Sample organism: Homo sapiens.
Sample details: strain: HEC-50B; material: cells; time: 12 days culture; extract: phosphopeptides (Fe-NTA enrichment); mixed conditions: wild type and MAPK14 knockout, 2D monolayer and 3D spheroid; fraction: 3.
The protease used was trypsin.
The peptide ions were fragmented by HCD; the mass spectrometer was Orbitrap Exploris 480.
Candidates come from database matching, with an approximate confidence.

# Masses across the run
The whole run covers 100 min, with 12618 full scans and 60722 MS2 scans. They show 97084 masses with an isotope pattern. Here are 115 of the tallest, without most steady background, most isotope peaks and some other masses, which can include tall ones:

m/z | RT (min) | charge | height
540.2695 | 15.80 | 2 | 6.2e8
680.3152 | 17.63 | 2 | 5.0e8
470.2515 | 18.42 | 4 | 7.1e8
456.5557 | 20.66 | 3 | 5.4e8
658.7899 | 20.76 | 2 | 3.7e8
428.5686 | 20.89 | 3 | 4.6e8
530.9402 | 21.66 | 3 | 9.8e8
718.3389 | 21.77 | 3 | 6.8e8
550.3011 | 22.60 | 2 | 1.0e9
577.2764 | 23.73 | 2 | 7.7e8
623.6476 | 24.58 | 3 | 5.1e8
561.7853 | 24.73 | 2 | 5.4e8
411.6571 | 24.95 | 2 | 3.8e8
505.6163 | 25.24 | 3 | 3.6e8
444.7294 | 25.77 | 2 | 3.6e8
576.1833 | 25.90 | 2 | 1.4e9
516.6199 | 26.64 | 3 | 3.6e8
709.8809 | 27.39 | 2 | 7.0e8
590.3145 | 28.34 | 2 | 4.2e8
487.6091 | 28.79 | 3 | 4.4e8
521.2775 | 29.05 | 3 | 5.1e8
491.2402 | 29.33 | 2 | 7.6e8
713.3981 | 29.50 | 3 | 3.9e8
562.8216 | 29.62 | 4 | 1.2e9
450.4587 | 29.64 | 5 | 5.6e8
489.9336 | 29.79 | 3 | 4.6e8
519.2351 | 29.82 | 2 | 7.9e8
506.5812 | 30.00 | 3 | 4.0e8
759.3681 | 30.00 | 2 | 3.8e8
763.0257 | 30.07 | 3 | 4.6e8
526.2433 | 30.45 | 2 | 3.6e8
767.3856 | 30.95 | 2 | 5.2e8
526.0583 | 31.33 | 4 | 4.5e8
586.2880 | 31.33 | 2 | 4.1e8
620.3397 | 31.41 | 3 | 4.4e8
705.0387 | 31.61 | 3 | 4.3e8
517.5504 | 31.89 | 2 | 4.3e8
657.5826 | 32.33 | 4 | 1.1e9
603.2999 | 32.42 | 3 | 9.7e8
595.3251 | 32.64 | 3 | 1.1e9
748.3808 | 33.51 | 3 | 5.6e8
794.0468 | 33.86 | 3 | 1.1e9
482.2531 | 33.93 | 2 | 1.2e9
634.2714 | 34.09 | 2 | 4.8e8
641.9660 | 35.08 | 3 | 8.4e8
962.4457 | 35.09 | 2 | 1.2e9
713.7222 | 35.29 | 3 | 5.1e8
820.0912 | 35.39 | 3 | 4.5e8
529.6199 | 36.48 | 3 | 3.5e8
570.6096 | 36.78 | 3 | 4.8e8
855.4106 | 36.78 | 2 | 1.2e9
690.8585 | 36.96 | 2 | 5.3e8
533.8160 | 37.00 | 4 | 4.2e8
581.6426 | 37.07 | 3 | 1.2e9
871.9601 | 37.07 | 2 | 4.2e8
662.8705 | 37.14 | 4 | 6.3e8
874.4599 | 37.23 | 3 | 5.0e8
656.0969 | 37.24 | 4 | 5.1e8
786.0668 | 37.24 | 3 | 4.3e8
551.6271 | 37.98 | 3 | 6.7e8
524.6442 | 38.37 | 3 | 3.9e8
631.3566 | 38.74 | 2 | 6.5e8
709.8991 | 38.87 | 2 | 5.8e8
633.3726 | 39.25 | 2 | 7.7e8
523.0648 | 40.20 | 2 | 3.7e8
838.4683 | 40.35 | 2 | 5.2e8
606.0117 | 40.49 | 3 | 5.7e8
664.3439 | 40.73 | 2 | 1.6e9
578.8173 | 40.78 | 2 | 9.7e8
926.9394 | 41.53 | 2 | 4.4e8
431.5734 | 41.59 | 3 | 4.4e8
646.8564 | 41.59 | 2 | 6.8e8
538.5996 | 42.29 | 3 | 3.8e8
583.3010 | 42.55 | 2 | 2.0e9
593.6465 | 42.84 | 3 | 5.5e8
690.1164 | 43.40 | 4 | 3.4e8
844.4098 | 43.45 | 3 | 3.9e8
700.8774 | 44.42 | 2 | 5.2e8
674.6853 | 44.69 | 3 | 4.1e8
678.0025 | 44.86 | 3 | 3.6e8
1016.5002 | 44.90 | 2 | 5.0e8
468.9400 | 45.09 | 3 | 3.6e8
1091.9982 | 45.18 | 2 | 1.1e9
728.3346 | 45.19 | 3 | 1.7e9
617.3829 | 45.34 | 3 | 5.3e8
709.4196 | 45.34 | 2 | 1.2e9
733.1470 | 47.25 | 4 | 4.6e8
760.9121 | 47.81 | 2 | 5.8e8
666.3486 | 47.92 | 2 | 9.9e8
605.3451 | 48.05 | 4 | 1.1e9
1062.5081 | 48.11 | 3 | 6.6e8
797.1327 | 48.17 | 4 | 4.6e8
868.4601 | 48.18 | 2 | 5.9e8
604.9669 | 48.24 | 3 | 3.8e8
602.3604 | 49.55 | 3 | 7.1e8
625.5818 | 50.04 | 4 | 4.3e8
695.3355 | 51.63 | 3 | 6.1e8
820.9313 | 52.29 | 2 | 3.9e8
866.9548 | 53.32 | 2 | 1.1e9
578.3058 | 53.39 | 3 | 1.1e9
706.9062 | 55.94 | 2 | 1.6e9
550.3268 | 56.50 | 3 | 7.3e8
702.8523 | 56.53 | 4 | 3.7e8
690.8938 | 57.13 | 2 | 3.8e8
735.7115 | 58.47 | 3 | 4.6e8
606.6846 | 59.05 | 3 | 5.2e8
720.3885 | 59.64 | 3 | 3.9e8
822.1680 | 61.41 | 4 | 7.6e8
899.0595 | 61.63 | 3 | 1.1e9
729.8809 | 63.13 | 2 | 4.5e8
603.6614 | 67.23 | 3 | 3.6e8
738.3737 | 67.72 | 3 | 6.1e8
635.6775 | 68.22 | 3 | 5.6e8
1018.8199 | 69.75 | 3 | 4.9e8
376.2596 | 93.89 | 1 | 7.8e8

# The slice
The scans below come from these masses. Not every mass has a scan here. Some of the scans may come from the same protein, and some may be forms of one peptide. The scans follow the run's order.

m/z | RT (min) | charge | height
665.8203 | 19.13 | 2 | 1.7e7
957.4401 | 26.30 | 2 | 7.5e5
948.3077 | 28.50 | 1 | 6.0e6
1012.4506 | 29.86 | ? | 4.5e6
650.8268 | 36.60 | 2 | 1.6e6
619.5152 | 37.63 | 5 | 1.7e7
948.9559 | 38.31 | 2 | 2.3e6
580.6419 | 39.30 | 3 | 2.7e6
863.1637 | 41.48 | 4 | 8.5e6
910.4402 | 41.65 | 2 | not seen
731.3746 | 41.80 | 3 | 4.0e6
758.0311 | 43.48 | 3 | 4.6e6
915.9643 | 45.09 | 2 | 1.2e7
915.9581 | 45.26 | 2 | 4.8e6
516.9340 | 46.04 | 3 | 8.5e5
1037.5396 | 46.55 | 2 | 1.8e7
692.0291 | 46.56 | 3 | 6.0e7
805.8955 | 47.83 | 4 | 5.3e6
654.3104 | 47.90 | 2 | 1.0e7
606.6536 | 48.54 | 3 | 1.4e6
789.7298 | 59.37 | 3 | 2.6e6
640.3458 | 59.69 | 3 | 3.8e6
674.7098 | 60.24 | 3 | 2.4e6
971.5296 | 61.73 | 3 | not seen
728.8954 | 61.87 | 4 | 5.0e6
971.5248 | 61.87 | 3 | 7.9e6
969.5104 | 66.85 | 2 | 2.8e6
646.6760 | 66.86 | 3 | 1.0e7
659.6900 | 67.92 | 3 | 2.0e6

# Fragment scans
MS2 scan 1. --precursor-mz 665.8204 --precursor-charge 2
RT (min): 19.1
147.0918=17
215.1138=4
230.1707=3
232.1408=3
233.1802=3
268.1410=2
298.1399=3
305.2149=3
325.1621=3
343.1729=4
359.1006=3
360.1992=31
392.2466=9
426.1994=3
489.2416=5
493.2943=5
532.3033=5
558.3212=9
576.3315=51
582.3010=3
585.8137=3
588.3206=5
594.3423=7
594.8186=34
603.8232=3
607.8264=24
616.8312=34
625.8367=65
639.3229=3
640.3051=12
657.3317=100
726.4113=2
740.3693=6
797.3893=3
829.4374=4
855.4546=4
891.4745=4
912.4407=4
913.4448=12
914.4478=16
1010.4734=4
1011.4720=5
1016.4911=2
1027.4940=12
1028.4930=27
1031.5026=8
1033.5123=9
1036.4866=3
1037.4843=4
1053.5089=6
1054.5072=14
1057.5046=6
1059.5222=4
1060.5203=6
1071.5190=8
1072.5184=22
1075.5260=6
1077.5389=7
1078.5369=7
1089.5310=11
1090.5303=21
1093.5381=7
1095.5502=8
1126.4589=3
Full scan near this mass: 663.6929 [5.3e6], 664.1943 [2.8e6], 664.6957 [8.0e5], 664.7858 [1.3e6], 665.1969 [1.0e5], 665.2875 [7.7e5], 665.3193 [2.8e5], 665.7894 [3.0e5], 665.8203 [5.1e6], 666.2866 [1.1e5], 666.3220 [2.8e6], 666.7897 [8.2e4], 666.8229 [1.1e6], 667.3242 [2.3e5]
Ions assigned: y6 657.33, b3-H3PO4 576.33, parent-H3PO4++ 616.83, y3 360.20, y6-NH3 640.31, b1 392.25, y7-H3PO4 740.37, y4 489.24, b2 493.29, y2-NH3 215.11, y3-NH3 343.17, y6-H2O 639.32, internal PAE 298.14, tag ion 305.21, internal PAEQ 426.20, y2 232.14, internal PAEQR 582.30
Interpretation: (tmtpro)-STT(ph)PAEQRG
Reliability: 0.99
From: Isoform B of Membrane cofactor protein (CD46, P15529-2) (or a close relative)

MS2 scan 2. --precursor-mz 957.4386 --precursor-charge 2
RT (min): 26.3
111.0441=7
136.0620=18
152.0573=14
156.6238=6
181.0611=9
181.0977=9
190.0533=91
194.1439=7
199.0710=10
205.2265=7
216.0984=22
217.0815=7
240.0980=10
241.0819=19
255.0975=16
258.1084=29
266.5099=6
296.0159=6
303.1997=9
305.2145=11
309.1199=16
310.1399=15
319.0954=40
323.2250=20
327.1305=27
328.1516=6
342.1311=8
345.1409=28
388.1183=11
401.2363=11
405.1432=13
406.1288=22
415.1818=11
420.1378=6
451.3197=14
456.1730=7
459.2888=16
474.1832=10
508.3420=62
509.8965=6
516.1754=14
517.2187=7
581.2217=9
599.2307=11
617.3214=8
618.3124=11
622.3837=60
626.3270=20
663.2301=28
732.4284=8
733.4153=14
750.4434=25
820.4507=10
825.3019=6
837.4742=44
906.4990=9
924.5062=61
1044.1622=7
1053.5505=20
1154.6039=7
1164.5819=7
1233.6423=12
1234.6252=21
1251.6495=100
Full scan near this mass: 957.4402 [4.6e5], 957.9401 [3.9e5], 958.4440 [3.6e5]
Ions assigned: y9 1251.65, b1 190.05, y2 508.34, y6 924.51, y3 622.38, y5 837.47, b2 319.10, internal QE 258.11, b5 663.23, internal ESQ 345.14, internal ESQ-H2O 327.13, y4 750.44, internal SQ 216.10, b3 406.13, y9-NH3 1234.63, y7 1053.55, y9++ 626.33, b2-CH4SO 255.10, internal EPT-H2O 310.14, y4-NH3 733.42, b4-H2O 516.18, y1 451.32, y9-H2O 1233.64, internal PTES 415.18, b3-H2O 388.12, b5-CH4SO 599.23, tag ion 305.21, y5-NH3 820.45, internal QE-H2O 240.10, internal ESQE 474.18, internal ES-H2O 199.07, y6-H2O 906.50, y9-H2O++ 617.32, b3-CH4SO 342.13, y4-H2O 732.43, internal ES 217.08, y8 1154.60, internal EPT 328.15
Interpretation: (ac)-M(ox)ESQEPTESSQNGK(tmtpro)
Reliability: 0.99
From: ADP-sugar pyrophosphatase (NUDT5, Q9UKK9)

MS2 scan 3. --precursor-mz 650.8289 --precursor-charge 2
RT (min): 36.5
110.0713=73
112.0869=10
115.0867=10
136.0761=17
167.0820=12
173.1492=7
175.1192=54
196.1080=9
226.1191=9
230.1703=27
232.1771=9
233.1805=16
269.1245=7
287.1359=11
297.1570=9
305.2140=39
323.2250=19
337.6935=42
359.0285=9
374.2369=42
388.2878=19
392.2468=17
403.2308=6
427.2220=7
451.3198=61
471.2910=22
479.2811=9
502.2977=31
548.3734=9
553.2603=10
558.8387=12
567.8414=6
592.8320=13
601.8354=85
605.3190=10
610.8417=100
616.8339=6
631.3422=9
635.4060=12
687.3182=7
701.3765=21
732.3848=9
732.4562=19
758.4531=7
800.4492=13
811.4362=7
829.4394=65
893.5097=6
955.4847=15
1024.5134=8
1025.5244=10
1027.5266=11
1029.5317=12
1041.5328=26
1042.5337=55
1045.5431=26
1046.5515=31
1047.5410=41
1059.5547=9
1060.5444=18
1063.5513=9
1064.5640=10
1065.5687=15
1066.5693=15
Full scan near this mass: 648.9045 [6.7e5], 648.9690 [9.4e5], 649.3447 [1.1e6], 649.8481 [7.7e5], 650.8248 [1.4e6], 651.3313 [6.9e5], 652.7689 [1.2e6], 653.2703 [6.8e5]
Ions assigned: parent-H3PO4++ 601.84, y7 829.44, y1 175.12, tag ion 305.21, y4 502.30, b2-H3PO4 471.29, b4-H3PO4 701.38, b5-H3PO4 800.45, y2-NH3 287.14, imm. R-NH3 112.09, y6 732.38, y5 631.34, internal PTEV 427.22, y7-H2O 811.44, y3 403.23
Interpretation: (tmtpro)-S(ph)PTEVVER
Reliability: 0.99
From: Pumilio homolog 2 (PUM2, Q8TB72)

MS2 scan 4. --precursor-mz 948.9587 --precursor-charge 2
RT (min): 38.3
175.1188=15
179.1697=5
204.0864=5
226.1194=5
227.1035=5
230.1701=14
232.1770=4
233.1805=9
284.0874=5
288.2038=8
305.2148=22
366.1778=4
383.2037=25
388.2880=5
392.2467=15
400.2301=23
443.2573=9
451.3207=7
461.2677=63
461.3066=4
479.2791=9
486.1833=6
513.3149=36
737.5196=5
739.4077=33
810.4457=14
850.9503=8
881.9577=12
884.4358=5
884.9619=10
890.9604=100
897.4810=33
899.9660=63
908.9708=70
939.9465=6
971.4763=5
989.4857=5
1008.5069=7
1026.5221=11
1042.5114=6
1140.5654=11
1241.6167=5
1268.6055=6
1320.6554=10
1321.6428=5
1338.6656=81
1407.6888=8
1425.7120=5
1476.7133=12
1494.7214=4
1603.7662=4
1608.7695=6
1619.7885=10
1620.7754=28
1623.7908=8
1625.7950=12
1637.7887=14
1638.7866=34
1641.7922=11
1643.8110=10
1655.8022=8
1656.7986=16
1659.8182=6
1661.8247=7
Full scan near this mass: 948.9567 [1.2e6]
Ions assigned: y12 1338.67, parent-H3PO4++ 899.97, b2-H3PO4 461.27, y4 513.31, y8 897.48, y6 739.41, y3-NH3 383.20, y3 400.23, tag ion 305.21, y1 175.12, b1 392.25, y7 810.45, y9 1026.52, y10 1140.57, y12-H2O 1320.66, y13-H3PO4 1407.69, y9-H2O 1008.51, parent-H2O++ 939.95, internal PE 227.10, b7-H3PO4 989.49, y12-NH3 1321.64, y11 1241.62, internal PQ 226.12
Interpretation: (tmtpro)-SS(ph)PTNESAPELPQR
Reliability: 0.99
From: WAS/WASL-interacting protein family member 2 (WIPF2, Q8TF74)

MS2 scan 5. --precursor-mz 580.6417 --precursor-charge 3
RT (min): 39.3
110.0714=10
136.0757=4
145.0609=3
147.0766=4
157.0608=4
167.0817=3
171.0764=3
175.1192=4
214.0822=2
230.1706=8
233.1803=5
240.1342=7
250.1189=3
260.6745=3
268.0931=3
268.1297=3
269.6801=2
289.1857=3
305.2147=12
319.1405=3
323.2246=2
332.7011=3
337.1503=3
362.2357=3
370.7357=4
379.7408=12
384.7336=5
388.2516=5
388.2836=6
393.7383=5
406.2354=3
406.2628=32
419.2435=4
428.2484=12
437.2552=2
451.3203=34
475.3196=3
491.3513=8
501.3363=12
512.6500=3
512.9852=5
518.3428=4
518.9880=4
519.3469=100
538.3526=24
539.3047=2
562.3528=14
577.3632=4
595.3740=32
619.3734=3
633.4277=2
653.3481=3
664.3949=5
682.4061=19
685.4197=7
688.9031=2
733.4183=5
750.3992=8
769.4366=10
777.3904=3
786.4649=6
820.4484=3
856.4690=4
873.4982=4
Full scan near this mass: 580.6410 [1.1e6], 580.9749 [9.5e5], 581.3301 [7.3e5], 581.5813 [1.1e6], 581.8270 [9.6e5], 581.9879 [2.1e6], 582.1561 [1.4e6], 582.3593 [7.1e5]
Ions assigned: b2 519.35, y1 451.32, b1 406.26, y3 595.37, y2 538.35, y4 682.41, b2-H2O 501.34, tag ion 305.21, y5 769.44, a2 491.35, b4-H3PO4 685.42, b5-H3PO4 786.46, y4-H2O 664.39, y3-H2O 577.36, y6 856.47, b6-H3PO4 873.50, y4-H2O++ 332.70, internal SG 145.06, y2-H2O++ 260.67, y3-H2O++ 289.19, y2++ 269.68
Interpretation: (tmtpro)-TLPS(ph)TSSSGSK(tmtpro)
Reliability: 0.90
Other contenders: (tmtpro)-TLPST(ph)SSSGSK(tmtpro) [0.10]
The site of the modification is ambiguous.
From: Nuclear factor 1 C-type (NFIC, P08651)

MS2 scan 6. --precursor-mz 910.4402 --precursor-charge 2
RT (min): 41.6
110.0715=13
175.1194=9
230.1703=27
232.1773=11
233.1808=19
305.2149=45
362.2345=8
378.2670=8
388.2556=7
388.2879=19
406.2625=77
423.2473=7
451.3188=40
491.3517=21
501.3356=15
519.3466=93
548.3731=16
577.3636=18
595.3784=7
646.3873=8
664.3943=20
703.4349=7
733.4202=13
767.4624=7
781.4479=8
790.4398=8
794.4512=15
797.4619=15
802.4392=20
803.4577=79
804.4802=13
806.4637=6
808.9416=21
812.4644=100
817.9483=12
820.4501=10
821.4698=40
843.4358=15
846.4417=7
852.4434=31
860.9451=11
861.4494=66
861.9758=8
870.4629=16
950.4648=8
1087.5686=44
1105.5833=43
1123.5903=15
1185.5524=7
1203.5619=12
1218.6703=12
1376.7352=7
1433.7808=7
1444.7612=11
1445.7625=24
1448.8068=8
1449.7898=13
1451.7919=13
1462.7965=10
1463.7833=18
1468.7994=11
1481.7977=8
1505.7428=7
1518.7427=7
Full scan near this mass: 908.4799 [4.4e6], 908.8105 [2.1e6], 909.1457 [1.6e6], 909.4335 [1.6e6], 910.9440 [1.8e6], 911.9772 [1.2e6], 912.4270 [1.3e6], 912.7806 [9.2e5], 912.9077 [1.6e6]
Ions assigned: b2 519.35, b1 406.26, parent-H3PO4++ 861.45, tag ion 305.21, y1 451.32, a2 491.35, y4-H3PO4 664.39, y3-H2O 577.36, b2-H2O 501.34, b5 804.48, y9-H3PO4 1203.56, a1 378.27, b4 703.43, y3 595.38
Interpretation: (tmtpro)-TLPSTSS(ph)S(ph)GSK(tmtpro)
Reliability: 0.40
Other contenders: (tmtpro)-TLPSTS(ph)SS(ph)GSK(tmtpro) [0.25]; (tmtpro)-TLPSTSS(ph)SGS(ph)K(tmtpro) [0.15]; (tmtpro)-TLPSTS(ph)SSGS(ph)K(tmtpro) [0.15]
The site of the modification is ambiguous.
From: Nuclear factor 1 C-type (NFIC, P08651)

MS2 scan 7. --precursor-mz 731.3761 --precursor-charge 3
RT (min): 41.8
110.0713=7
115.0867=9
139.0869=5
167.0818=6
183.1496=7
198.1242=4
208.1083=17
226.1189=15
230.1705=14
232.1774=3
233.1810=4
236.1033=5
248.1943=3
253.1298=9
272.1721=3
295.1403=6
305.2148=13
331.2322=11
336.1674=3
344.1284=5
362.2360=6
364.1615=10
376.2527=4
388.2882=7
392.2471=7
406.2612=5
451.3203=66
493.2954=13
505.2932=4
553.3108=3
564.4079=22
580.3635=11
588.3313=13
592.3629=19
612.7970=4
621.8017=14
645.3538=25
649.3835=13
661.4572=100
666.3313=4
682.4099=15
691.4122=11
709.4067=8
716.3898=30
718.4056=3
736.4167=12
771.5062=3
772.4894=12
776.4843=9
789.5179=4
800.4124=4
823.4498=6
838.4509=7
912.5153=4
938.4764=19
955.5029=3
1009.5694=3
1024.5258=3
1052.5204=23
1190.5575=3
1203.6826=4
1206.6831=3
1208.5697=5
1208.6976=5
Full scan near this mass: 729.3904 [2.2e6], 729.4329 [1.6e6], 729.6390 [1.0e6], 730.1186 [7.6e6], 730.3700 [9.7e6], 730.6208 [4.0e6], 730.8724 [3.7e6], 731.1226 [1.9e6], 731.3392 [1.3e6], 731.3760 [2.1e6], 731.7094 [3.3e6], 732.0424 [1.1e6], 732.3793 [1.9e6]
Ions assigned: y3 661.46, y1 451.32, b8 1052.52, y2 564.41, b7 938.48, b3 592.36, internal PQ 226.12, b2 493.30, b4 649.38, tag ion 305.21, b5 736.42, y4-NH3 772.49, y3++ 331.23, b1 392.25, b6 823.45, b10-H3PO4 1208.57, internal PQ-CO 198.12, y4 789.52, y4-H2O 771.51, b5-H2O 718.41, a8 1024.53
Interpretation: (tmtpro)-STVGSSDNSS(ph)PQPLK(tmtpro)
Reliability: 0.80
Other contenders: (tmtpro)-STVGSSDNS(ph)SPQPLK(tmtpro) [0.15]
The site of the modification is ambiguous.
From: Doublecortin domain-containing protein 2 (DCDC2, Q9UHG0)

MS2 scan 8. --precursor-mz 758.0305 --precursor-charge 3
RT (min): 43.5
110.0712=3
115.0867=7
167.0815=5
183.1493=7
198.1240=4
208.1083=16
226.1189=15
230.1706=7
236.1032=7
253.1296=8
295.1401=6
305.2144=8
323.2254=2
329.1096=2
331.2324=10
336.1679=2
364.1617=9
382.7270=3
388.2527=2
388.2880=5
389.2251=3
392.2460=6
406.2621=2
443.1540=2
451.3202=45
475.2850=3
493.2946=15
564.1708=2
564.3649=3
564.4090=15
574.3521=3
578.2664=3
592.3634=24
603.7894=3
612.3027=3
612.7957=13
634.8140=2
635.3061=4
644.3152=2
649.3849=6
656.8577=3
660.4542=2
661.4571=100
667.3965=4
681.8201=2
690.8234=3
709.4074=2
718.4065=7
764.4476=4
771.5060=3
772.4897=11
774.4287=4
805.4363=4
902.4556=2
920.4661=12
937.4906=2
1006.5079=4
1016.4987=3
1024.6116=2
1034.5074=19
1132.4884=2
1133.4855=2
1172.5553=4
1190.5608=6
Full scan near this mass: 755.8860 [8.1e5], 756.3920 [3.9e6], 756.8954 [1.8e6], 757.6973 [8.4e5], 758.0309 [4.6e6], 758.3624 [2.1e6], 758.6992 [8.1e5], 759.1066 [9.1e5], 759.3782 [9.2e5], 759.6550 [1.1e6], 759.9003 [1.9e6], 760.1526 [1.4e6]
Ions assigned: y3 661.46, y1 451.32, b3 592.36, b8-H3PO4 1034.51, b2 493.29, y2 564.41, internal PQ 226.12, b7-H3PO4 920.47, y4-NH3 772.49, y3++ 331.23, tag ion 305.21, b5-H3PO4 718.41, b1 392.25, b4 649.38, b6-H3PO4 805.44, internal PQ-CO 198.12, b2-H2O 475.29, y4-H2O 771.51, a3 564.36, b3-H2O 574.35, b8 isotope 1133.49, b8 1132.49
Interpretation: (tmtpro)-STVGS(ph)SDNSS(ph)PQPLK(tmtpro)
Reliability: 0.55
Other contenders: (tmtpro)-STVGSS(ph)DNSS(ph)PQPLK(tmtpro) [0.25]; (tmtpro)-STVGS(ph)SDNS(ph)SPQPLK(tmtpro) [0.10]; (tmtpro)-STVGSS(ph)DNS(ph)SPQPLK(tmtpro) [0.05]
The site of the modification is ambiguous.
From: Doublecortin domain-containing protein 2 (DCDC2, Q9UHG0)

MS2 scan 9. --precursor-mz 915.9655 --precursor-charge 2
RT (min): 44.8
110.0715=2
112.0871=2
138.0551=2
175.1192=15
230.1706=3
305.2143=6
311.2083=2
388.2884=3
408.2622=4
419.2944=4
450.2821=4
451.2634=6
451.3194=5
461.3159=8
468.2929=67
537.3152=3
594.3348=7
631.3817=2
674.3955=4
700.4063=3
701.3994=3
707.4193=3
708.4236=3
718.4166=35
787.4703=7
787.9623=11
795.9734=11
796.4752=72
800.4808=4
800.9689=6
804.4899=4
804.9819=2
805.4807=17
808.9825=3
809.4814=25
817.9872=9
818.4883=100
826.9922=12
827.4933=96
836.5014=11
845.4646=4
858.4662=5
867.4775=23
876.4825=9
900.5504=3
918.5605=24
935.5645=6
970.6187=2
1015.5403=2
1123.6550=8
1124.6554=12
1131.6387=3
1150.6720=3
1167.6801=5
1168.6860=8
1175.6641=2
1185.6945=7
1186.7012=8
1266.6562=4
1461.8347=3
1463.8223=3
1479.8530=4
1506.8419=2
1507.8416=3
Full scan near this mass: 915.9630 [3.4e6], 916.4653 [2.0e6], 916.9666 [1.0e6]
Ions assigned: y4 468.29, b4-H3PO4 718.42, y1 175.12, b1 461.32, y6-H3PO4 594.33, tag ion 305.21, y4-NH3 451.26, y4-H2O 450.28, y5-H3PO4 537.32, y7-H3PO4 707.42, y9 1015.54, b3-H2O 631.38, imm. R-NH3 112.09
Interpretation: (tmtpro)-RSTS(ph)PIIGS(ph)PPVR
Reliability: 0.75
Other contenders: (tmtpro)-RS(ph)TSPIIGS(ph)PPVR [0.15]; (tmtpro)-RST(ph)SPIIGS(ph)PPVR [0.05]
The site of the modification is ambiguous.
From: Protein PAT1 homolog 1 (PATL1, Q86TB9)

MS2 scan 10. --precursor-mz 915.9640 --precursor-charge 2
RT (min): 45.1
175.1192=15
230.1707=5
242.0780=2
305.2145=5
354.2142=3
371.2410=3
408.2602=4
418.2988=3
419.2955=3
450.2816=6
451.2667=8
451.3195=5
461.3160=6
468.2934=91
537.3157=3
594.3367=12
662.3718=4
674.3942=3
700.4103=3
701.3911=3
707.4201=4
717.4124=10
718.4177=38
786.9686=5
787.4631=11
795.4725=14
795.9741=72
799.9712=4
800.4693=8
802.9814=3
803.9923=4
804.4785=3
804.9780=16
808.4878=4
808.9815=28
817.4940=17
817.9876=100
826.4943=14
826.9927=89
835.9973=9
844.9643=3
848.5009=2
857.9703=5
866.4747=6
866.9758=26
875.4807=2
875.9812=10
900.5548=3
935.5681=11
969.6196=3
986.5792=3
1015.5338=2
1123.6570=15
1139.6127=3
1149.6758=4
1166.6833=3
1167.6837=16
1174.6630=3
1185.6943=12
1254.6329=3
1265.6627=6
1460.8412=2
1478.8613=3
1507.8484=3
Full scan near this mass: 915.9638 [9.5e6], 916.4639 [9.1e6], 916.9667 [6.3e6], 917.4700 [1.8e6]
Ions assigned: y4 468.29, b4-H3PO4 718.42, parent-H3PO4++ 866.98, y1 175.12, y6-H3PO4 594.34, y4-NH3 451.27, b1 461.32, b9-H3PO4 1265.66, y4-H2O 450.28, tag ion 305.21, y7-H3PO4 707.42, y5-H3PO4 537.32, y3-NH3 354.21, y3 371.24, b7 1139.61, y9 1015.53
Interpretation: (tmtpro)-RSTS(ph)PIIGS(ph)PPVR
Reliability: 0.80
Other contenders: (tmtpro)-RS(ph)TSPIIGS(ph)PPVR [0.10]; (tmtpro)-RST(ph)SPIIGS(ph)PPVR [0.05]
The site of the modification is ambiguous.
From: Protein PAT1 homolog 1 (PATL1, Q86TB9)

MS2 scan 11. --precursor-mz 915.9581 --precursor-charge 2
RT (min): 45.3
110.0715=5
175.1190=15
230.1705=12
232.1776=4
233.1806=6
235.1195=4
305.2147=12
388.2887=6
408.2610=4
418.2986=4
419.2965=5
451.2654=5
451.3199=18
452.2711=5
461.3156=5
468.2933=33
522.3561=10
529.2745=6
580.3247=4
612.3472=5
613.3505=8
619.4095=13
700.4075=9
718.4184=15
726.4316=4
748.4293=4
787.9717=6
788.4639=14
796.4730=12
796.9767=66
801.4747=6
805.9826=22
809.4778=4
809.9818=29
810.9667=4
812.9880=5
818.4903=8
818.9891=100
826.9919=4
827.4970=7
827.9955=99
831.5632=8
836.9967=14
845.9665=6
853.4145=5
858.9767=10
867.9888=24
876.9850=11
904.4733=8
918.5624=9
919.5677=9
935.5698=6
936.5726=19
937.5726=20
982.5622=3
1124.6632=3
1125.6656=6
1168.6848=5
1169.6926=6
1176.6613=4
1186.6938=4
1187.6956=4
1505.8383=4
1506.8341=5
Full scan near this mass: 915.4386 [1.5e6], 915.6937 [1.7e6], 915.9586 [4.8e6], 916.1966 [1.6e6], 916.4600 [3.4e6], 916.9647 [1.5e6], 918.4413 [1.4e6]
Ions assigned: y4 468.29, y1 175.12, b4-H3PO4 718.42, tag ion 305.21, b1 461.32, y4-NH3 451.27
Interpretation: (tmtpro)-RSTS(ph)PIIGS(ph)PPVR
Reliability: 0.25
Other contenders: (tmtpro)-RS(ph)TS(ph)PIIGSPPVR [0.25]; (tmtpro)-RST(ph)S(ph)PIIGSPPVR [0.20]; (tmtpro)-RS(ph)TSPIIGS(ph)PPVR [0.10]
The site of the modification is ambiguous.
From: Protein PAT1 homolog 1 (PATL1, Q86TB9), if the peptide is right

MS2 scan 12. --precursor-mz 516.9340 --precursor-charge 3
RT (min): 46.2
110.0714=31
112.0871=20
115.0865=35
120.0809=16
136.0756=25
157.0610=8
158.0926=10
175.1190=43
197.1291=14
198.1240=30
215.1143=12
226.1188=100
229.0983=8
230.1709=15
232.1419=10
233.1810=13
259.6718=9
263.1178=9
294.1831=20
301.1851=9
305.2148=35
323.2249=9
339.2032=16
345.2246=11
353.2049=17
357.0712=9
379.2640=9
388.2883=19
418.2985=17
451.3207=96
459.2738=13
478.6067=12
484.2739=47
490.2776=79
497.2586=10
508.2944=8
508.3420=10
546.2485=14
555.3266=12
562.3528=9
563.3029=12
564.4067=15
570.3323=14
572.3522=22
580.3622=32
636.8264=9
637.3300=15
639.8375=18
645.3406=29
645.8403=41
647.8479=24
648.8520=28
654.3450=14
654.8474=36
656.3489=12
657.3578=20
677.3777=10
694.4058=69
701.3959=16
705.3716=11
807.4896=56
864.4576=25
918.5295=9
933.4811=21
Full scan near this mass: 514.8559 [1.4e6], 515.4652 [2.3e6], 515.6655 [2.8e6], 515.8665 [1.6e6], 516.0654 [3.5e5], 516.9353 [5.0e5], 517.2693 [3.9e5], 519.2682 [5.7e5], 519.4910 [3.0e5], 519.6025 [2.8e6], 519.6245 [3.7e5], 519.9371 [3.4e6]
Ions assigned: parent-H3PO4+++ 484.27, y1 175.12, tag ion 305.21, y7 864.46, imm. Y 136.08, y5 572.35, y8-H3PO4 933.48, imm. R-NH3 112.09, b3-H3PO4++ 294.18, y6 701.40, b6++ 546.25, y5-NH3 555.33, y2-NH3 215.11, y3 345.22, y1-NH3 158.09, b6-H3PO4++ 497.26, y2 232.14, b2++ 259.67
Interpretation: (tmtpro)-GRS(ph)YENLLGR
Reliability: 0.99
From: Apical junction component 1 homolog (AJM1, C9J069)

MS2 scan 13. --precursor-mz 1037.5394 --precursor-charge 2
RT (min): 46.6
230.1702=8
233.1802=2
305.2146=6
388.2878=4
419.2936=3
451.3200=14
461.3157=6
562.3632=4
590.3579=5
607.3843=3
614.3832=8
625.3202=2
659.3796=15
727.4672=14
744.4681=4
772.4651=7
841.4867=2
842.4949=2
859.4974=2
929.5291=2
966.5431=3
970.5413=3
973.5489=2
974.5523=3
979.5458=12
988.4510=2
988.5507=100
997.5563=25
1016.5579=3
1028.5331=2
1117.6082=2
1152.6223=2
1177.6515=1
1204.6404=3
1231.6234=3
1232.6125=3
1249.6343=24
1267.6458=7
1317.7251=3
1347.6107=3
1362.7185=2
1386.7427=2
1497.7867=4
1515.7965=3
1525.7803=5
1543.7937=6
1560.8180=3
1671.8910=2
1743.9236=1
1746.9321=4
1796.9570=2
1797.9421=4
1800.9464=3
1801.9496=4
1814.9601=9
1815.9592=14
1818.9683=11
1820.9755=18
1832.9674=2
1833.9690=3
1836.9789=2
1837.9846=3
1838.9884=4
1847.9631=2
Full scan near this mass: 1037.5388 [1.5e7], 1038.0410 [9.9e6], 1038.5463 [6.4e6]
Ions assigned: parent-H3PO4++ 988.55, b9-H3PO4 1249.63, b3-H3PO4 659.38, y1 451.32, y3 727.47, y2 614.38, b4-H3PO4 772.47, b1 461.32, tag ion 305.21, b2 590.36, b11-H3PO4 1525.78, a2 562.36, y8 1204.64, y9 1317.73, y6 1016.56, b9 1347.61, y11-H3PO4 1515.80, parent-H2O++ 1028.53, b9-H3PO4++ 625.32, b10-H3PO4 1362.72, y7 1117.61, y4 842.49, y5 929.53, y10-H3PO4 1386.74, b5-H3PO4 859.50
Interpretation: (tmtpro)-RES(ph)LSTSSDLYK(tmtpro)
Reliability: 0.99
From: Pumilio homolog 2 (PUM2, Q8TB72)

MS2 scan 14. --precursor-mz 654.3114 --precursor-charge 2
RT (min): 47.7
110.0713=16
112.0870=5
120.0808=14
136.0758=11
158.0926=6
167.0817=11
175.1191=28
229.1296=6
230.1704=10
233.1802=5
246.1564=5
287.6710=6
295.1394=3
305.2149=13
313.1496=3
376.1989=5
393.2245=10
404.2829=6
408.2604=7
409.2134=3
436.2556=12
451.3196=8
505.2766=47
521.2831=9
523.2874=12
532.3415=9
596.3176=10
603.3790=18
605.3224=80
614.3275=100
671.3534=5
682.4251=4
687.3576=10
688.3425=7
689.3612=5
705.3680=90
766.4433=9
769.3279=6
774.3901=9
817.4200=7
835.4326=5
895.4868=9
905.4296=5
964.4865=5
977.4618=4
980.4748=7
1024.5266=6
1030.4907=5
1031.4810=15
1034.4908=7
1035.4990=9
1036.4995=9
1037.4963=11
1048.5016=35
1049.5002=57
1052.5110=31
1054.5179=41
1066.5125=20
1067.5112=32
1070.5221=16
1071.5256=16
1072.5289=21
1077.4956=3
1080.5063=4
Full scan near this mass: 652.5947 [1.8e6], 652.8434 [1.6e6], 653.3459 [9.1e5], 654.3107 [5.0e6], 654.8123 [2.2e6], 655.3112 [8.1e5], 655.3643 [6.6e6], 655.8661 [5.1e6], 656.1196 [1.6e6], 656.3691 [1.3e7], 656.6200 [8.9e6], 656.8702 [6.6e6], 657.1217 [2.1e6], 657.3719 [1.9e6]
Ions assigned: y6 705.37, parent-H3PO4++ 605.32, b2-H3PO4 505.28, y1 175.12, imm. F 120.08, tag ion 305.21, b1 436.26, y6-H2O 687.36, y3 393.22, y7-H3PO4 774.39, y4 521.28, b5-H3PO4 817.42, a1 408.26, y6-NH3 688.34, b4-H2O 769.33, y1-NH3 158.09, y2-NH3 229.13, b4-H3PO4 689.36, y2 246.16, imm. R-NH3 112.09, y3-NH3 376.20, b6-H3PO4 964.49, internal PSQ-H2O 295.14, internal PSQ 313.15
Interpretation: (tmtpro)-MS(ph)PSQFAR
Reliability: 0.99
From: Protein PAT1 homolog 1 (PATL1, Q86TB9)

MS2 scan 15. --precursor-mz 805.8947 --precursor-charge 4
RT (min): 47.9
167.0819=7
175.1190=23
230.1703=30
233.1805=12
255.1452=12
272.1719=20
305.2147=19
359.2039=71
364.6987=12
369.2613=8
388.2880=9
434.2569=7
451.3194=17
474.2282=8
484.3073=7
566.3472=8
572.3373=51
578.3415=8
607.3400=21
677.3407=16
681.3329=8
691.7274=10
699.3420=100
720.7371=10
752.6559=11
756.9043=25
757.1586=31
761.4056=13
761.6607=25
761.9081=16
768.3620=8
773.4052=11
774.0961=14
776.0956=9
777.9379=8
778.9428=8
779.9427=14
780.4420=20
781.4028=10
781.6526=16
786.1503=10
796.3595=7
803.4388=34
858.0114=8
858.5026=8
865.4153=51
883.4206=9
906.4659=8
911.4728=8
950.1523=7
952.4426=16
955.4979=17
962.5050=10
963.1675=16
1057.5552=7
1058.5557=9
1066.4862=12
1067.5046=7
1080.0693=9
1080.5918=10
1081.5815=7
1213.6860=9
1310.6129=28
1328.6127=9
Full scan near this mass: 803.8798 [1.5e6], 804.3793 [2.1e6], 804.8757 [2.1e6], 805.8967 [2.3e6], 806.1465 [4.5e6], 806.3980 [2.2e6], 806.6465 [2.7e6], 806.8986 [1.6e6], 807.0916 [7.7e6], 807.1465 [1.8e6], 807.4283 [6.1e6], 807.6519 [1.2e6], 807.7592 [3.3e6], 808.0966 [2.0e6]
Ions assigned: y6 699.34, y3 359.20, y8-H3PO4 865.42, y12-H3PO4 1310.61, y1 175.12, b5++ 607.34, y2 272.17, tag ion 305.21, parent-H3PO4++++ isotope 781.65, y9-H3PO4 952.44, y2-NH3 255.15, y10-H3PO4 1066.49, parent-H3PO4++++ 781.40, b11-H3PO4++ 1080.59, y7-H3PO4 768.36, b1++ 369.26, y6-H2O 681.33, y4 474.23, b3++ 484.31
Interpretation: (tmtpro)-K(tmtpro)TEMDK(tmtpro)S(ph)PFNSPS(ph)PQDSPR
Reliability: 0.95
From: Nuclear factor 1 C-type (NFIC, P08651)

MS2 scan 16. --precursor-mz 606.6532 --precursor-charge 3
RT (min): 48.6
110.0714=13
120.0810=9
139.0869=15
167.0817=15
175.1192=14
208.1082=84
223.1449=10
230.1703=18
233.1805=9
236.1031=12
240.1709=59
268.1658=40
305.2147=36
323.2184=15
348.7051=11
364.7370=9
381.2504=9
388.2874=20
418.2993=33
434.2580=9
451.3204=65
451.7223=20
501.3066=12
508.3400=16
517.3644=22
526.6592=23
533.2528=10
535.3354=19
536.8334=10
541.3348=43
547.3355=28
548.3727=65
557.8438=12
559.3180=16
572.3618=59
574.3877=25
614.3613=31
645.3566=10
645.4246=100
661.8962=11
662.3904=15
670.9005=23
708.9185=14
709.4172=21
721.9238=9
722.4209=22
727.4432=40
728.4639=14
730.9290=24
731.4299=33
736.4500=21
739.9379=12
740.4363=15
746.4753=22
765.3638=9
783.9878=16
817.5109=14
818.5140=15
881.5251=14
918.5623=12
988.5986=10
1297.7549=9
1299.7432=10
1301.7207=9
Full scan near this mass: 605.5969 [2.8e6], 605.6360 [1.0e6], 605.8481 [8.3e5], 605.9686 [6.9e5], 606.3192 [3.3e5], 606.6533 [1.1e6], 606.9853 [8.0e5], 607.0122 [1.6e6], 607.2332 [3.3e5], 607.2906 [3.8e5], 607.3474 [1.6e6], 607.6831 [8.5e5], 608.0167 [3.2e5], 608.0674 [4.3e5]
Ions assigned: no assignments
Interpretation: no confident match

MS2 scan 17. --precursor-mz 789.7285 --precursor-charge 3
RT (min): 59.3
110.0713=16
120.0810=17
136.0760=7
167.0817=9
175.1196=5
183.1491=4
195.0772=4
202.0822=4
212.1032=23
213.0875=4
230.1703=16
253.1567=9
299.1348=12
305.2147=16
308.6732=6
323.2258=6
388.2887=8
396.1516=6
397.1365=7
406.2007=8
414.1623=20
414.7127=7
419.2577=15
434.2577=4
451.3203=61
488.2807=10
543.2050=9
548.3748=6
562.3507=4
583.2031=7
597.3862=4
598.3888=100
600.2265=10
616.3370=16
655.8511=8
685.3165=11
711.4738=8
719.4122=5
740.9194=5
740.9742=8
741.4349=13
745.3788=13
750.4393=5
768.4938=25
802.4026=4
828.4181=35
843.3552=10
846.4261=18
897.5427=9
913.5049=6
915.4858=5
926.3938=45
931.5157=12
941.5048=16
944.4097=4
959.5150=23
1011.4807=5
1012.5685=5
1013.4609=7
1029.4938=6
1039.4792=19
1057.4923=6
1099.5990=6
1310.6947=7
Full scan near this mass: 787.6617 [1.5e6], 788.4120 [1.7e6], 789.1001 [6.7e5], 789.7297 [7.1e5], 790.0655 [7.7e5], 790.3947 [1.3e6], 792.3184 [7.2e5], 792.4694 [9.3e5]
Ions assigned: y2 598.39, y1 451.32, b5-H2O 926.39, y4 768.49, internal PN 212.10, b6-H3PO4 959.52, internal PNSD 414.16, b6-H2O 1039.48, b5-H3PO4 846.43, imm. F 120.08, tag ion 305.21, b3-H3PO4 616.34, b1 419.26, b4-H3PO4 745.38, internal PNS 299.13, b4 843.36, b2-H3PO4 488.28, internal PNSDEG 600.23, internal PNSDE 543.21, y5 897.54, y3 711.47, y9++ 655.85, y9 1310.69, b6 1057.49, a6 1029.49, y7 1099.60, y6 1012.57, internal NS 202.08, b5 944.41
Interpretation: (tmtpro)-NS(ph)QETIPNSDEGIFK(tmtpro)
Reliability: 0.99
From: Doublecortin domain-containing protein 2 (DCDC2, Q9UHG0)

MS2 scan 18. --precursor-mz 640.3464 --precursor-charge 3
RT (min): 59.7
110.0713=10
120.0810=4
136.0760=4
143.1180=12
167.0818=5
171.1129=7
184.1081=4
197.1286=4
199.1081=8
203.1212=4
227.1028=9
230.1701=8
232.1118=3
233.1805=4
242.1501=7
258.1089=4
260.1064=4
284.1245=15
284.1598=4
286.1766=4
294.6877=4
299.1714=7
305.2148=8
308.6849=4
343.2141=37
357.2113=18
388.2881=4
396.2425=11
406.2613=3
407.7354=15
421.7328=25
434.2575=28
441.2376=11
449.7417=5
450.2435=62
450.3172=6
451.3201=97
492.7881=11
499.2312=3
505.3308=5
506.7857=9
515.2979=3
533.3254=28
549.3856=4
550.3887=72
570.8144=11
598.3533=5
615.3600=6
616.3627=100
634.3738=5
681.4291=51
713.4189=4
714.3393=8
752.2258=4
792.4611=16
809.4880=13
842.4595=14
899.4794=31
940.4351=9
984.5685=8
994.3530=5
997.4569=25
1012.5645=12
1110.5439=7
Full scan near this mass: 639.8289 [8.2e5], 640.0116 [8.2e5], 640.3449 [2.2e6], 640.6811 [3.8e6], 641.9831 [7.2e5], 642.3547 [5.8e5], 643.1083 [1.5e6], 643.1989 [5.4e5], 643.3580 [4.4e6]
Ions assigned: b3-H3PO4 616.36, y1 451.32, y2 550.39, y3 681.43, b6-H3PO4 899.48, b1 434.26, b2 533.33, b6 997.46, y4-NH3 792.46, internal PEG 284.12, b5-H3PO4 842.46, y4 809.49, internal GL-CO 143.12, b7-H3PO4 1012.56, b5 940.44, internal PE 227.10, b3 714.34, tag ion 305.21, internal PE-CO 199.11, b7 1110.54, internal GL 171.11, internal GLQ 299.17, internal LQ 242.15, a2 505.33, internal QM 260.11, b4-H3PO4 713.42, a1 406.26, internal QM-CO 232.11
Interpretation: (tmtpro)-EVT(ph)PEGLQMVK(tmtpro)
Reliability: 0.99
From: Bifunctional phosphoribosylaminoimidazole carboxylase/phosphoribosylaminoimidazole succinocarboxamide synthetase (PAICS, P22234)

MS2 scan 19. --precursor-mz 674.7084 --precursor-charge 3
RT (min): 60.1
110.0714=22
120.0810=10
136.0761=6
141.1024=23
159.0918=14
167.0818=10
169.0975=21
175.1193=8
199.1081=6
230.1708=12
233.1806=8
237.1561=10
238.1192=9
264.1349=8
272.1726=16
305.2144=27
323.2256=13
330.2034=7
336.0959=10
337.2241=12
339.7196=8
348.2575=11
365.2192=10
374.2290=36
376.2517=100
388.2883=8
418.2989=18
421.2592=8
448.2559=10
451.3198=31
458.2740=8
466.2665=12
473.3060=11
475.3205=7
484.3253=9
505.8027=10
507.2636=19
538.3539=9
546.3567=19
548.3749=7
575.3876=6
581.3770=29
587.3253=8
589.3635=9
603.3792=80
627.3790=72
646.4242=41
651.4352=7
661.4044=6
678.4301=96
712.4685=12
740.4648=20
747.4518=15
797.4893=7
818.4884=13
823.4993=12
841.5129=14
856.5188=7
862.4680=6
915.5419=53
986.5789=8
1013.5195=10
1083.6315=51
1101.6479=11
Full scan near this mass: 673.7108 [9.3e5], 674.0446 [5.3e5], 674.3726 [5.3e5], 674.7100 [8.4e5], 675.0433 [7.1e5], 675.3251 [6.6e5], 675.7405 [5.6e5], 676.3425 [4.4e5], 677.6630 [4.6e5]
Ions assigned: b1 376.25, y6 678.43, b4 627.38, y9-H3PO4 915.54, y11-H3PO4 1083.63, y7-H3PO4++ 374.23, y5 581.38, tag ion 305.21, internal PA-CO 141.10, internal PA 169.10, b5 740.46, y9++ 507.26, y2 272.17, y7-H3PO4 747.45, b6 841.51, y8-H3PO4 818.49, a5 712.47, internal PPGLT 466.27, b6-H2O 823.50, a1 348.26, b2 473.31, y9 1013.52, internal PPGL 365.22, internal PAS(ph) 336.10, y4 484.33, y6++ 339.72, y10-H3PO4 986.58, y9-H3PO4++ 458.27, y1 175.12, y6-NH3 661.40, internal TP 199.11
Interpretation: (tmtpro)-APPGLTPAPAS(ph)PPVLPR
Reliability: 0.99
From: Apical junction component 1 homolog (AJM1, C9J069)

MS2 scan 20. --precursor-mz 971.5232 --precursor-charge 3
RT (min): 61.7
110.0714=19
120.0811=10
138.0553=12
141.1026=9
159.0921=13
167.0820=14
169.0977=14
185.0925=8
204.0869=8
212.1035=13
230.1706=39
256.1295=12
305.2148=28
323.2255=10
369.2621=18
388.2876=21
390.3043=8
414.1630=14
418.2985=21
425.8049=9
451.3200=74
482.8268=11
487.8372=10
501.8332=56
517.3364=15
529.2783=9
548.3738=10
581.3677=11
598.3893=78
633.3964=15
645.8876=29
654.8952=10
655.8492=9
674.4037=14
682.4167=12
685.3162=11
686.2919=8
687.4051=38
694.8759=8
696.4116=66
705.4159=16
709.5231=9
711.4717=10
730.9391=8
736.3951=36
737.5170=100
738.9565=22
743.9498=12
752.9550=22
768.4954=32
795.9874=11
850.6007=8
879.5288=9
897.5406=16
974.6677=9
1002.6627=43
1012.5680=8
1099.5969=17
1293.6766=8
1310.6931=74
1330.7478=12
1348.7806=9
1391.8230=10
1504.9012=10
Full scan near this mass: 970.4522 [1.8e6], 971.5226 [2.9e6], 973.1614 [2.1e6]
Compared with scan 17, this peptide measures about 545.38 Da heavier. The peaks in common include scan 17's y2, y3, y4, y5, y6, y7, y9 and y9++.
Ions assigned: y2 598.39, y1 451.32, y9 1310.69, b7-H3PO4++ 696.41, b7-H2O++ 736.40, y4 768.50, b6-H3PO4++ 645.89, tag ion 305.21, b8-H3PO4++ 752.96, b1 418.30, y7 1099.60, y5 897.54, b4-H3PO4++ 517.34, internal PNSD 414.16, internal PN 212.10, y2-NH3 581.37, b3++ 482.83, y3 711.47, b8-H3PO4 1504.90, imm. F 120.08, b7-H3PO4 1391.82, y9++ 655.85, b2++ 425.80, y5-H2O 879.53, b2 850.60, y9-NH3 1293.68, y6 1012.57, b6++ 694.88, a1 390.30
Interpretation: (tmtpro)-LK(tmtpro)NS(ph)QETIPNSDEGIFK(tmtpro)
Reliability: 0.99
From: Doublecortin domain-containing protein 2 (DCDC2, Q9UHG0)

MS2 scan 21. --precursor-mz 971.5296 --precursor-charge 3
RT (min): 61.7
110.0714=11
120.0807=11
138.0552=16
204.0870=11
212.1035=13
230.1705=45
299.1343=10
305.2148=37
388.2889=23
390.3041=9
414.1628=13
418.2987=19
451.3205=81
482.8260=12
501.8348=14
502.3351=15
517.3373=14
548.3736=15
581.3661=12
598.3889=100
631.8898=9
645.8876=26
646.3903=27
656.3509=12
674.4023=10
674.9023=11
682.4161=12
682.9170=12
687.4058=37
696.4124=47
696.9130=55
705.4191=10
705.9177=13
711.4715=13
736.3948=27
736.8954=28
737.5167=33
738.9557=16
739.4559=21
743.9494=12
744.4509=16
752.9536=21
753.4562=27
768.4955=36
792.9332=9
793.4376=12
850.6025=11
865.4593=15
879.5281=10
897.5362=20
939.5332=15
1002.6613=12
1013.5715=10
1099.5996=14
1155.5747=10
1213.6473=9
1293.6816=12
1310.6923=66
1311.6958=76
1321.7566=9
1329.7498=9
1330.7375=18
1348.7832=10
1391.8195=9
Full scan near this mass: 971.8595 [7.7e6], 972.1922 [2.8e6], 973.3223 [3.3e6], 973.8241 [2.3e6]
Same precursor as scan 20 and at about the same time. The peaks in common include scan 20's b3++, y1, y2, y3, y4, y5, y7 and y9.
Ions assigned: y2 598.39, y1 451.32, y9 isotope 1311.70, y9 1310.69, b7-H3PO4++ isotope 696.91, b7-H3PO4++ 696.41, tag ion 305.21, y4 768.50, b7-H2O++ isotope 736.90, b8-H3PO4++ isotope 753.46, b7-H2O++ 736.39, b6-H3PO4++ isotope 646.39, b6-H3PO4++ 645.89, b8-H3PO4++ 752.95, y5 897.54, b1 418.30, y7 1099.60, b4-H3PO4++ 517.34, y3 711.47, internal PN 212.10, internal PNSD 414.16, b3++ 482.83, y2-NH3 581.37, b8-H2O++ isotope 793.44, b2 850.60, imm. F 120.08, internal PNS 299.13, y5-H2O 879.53, b7-H3PO4 1391.82, b8-H2O++ 792.93, a1 390.30, y8 1213.65
Interpretation: (tmtpro)-LK(tmtpro)NS(ph)QETIPNSDEGIFK(tmtpro)
Reliability: 0.99
From: Doublecortin domain-containing protein 2 (DCDC2, Q9UHG0)

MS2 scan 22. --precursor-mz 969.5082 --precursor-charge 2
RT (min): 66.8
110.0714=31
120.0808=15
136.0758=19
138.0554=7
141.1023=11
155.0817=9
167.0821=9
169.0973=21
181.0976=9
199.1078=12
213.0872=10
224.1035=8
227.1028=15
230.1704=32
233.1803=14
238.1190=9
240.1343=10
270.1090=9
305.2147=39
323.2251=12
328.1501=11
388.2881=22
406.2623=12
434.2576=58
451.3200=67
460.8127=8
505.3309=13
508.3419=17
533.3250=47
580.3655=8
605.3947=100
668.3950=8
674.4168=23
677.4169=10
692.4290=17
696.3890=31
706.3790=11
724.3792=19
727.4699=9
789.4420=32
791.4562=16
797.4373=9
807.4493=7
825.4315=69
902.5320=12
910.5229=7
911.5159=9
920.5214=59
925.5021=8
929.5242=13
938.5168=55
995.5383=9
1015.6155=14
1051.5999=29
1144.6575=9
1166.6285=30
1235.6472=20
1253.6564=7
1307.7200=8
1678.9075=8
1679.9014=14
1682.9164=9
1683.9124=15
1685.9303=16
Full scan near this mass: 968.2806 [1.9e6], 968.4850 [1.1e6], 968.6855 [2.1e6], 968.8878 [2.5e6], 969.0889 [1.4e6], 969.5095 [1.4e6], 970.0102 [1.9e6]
Ions assigned: y3 605.39, b4 825.43, y1 451.32, parent-H3PO4++ 920.52, b1 434.26, b5 938.52, b2 533.33, tag ion 305.21, y5-H3PO4 789.44, b3 696.39, b7 1166.63, b6 1051.60, y4-H3PO4 674.42, b8-H3PO4 1235.65, imm. Y 136.08, y2 508.34, y7-H3PO4 1015.62, a2 505.33, y6-H3PO4 902.53, a1 406.26, a4 797.44, y8-H3PO4 1144.66, internal PG 155.08, y9-H3PO4 1307.72, a3 668.40, a5 910.52
Interpretation: (tmtpro)-EVYELLDS(ph)PGK(tmtpro)
Reliability: 0.99
From: Bifunctional phosphoribosylaminoimidazole carboxylase/phosphoribosylaminoimidazole succinocarboxamide synthetase (PAICS, P22234)

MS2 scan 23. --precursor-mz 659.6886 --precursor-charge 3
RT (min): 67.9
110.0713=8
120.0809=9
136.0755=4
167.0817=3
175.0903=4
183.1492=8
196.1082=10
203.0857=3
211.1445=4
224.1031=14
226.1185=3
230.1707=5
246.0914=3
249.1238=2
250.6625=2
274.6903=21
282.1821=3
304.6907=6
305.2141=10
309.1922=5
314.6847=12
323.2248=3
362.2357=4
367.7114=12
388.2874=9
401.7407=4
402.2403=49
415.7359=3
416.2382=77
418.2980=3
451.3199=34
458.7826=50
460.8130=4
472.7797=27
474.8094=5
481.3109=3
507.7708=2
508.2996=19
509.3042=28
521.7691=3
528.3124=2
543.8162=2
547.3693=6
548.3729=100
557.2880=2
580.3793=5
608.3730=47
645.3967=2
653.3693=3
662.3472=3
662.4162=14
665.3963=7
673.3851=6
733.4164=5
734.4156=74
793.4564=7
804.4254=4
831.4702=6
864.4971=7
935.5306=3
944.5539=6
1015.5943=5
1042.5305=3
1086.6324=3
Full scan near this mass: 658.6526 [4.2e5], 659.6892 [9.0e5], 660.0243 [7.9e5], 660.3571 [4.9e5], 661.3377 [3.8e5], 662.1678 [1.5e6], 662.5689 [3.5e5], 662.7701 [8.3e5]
Ions assigned: y2 548.37, b5-H3PO4 734.42, b3 608.37, y1 451.32, b2 509.30, y2++ 274.69, y3 662.42, tag ion 305.21, imm. F 120.08, internal PL-CO 183.15, y4 793.46, y5 864.50, b4 665.40, b7-H3PO4 944.55, b6-H3PO4 831.47, a3 580.38, b8-H3PO4 1015.59, internal AM-CO 175.09, internal PL 211.14, b1 362.24, internal PLA 282.18, internal MN 246.09, a2 481.31, b9-H3PO4 1086.63, y6 935.53, b7 1042.53, internal AM 203.09
Interpretation: (tmtpro)-GFVGS(ph)PLAAMNPK(tmtpro)
Reliability: 0.99
From: Protein PAT1 homolog 1 (PATL1, Q86TB9)

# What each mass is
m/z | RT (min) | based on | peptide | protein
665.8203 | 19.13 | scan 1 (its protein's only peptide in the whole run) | (tmtpro)-STT(ph)PAEQRG | CD46 (or a close relative) (rests on one peptide)
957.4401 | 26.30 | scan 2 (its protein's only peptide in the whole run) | (ac)-M(ox)ESQEPTESSQNGK(tmtpro) | NUDT5 (rests on one peptide)
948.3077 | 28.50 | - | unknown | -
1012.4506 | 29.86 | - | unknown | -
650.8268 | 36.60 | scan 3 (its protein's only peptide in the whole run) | (tmtpro)-S(ph)PTEVVER | PUM2 (rests on one peptide)
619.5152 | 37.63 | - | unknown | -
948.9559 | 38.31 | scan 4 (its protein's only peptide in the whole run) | (tmtpro)-SS(ph)PTNESAPELPQR | WIPF2 (rests on one peptide)
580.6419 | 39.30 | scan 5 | (tmtpro)-TLPS(ph)TSSSGSK(tmtpro) (site uncertain) | NFIC
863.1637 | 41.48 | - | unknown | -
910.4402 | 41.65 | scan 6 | (tmtpro)-TLPSTSS(ph)S(ph)GSK(tmtpro) (site uncertain) | NFIC
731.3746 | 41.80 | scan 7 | (tmtpro)-STVGSSDNSS(ph)PQPLK(tmtpro) (site uncertain) | DCDC2
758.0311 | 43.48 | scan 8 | (tmtpro)-STVGS(ph)SDNSS(ph)PQPLK(tmtpro) (site uncertain) | DCDC2
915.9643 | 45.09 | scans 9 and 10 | (tmtpro)-RSTS(ph)PIIGS(ph)PPVR (site uncertain) | PATL1
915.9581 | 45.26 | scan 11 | (tmtpro)-RSTS(ph)PIIGS(ph)PPVR (only a guess) | PATL1, if the peptide is right
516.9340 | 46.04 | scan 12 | (tmtpro)-GRS(ph)YENLLGR | AJM1
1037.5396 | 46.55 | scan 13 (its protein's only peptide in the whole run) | (tmtpro)-RES(ph)LSTSSDLYK(tmtpro) | PUM2 (rests on one peptide)
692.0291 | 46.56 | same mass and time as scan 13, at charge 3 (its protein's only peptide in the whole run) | (tmtpro)-RES(ph)LSTSSDLYK(tmtpro) | PUM2 (rests on one peptide)
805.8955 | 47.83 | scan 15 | (tmtpro)-K(tmtpro)TEMDK(tmtpro)S(ph)PFNSPS(ph)PQDSPR | NFIC
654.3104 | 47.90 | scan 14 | (tmtpro)-MS(ph)PSQFAR | PATL1
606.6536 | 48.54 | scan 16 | unknown | -
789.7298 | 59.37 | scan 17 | (tmtpro)-NS(ph)QETIPNSDEGIFK(tmtpro) | DCDC2
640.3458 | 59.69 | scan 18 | (tmtpro)-EVT(ph)PEGLQMVK(tmtpro) | PAICS
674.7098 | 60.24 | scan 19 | (tmtpro)-APPGLTPAPAS(ph)PPVLPR | AJM1
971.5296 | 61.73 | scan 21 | (tmtpro)-LK(tmtpro)NS(ph)QETIPNSDEGIFK(tmtpro) | DCDC2
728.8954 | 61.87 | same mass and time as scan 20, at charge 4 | (tmtpro)-LK(tmtpro)NS(ph)QETIPNSDEGIFK(tmtpro) | DCDC2
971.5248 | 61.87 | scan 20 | (tmtpro)-LK(tmtpro)NS(ph)QETIPNSDEGIFK(tmtpro) | DCDC2
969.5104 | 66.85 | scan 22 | (tmtpro)-EVYELLDS(ph)PGK(tmtpro) | PAICS
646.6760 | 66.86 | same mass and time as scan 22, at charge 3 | (tmtpro)-EVYELLDS(ph)PGK(tmtpro) | PAICS
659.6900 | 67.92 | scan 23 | (tmtpro)-GFVGS(ph)PLAAMNPK(tmtpro) | PATL1

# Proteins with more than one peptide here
- Scans 3 and 13: 2 peptides of Pumilio homolog 2 (PUM2, Q8TB72). These scans cover residues 182-189 and 585-596 of its 1066 residues.
- Scans 5, 6 and 15: 2 peptides of Nuclear factor 1 C-type (NFIC, P08651). These scans cover residues 270-280 and 327-345 of its 508 residues.
- Scans 7, 8, 17, 20 and 21: 3 peptides of Doublecortin domain-containing protein 2 (DCDC2, Q9UHG0). These scans cover residues 261-275 and 297-313 of its 476 residues.
- Scans 9, 10, 14 and 23: 3 peptides of Protein PAT1 homolog 1 (PATL1, Q86TB9). These scans cover residues 176-188, 277-284 and 287-299 of its 770 residues. Scan 11 may belong here too.
- Scans 12 and 19: 2 peptides of Apical junction component 1 homolog (AJM1, C9J069). These scans cover residues 99-115 and 466-475 of its 976 residues.
- Scans 18 and 22: 2 peptides of Bifunctional phosphoribosylaminoimidazole carboxylase/phosphoribosylaminoimidazole succinocarboxamide synthetase (PAICS, P22234). These scans cover residues 20-30 and 236-246 of its 425 residues.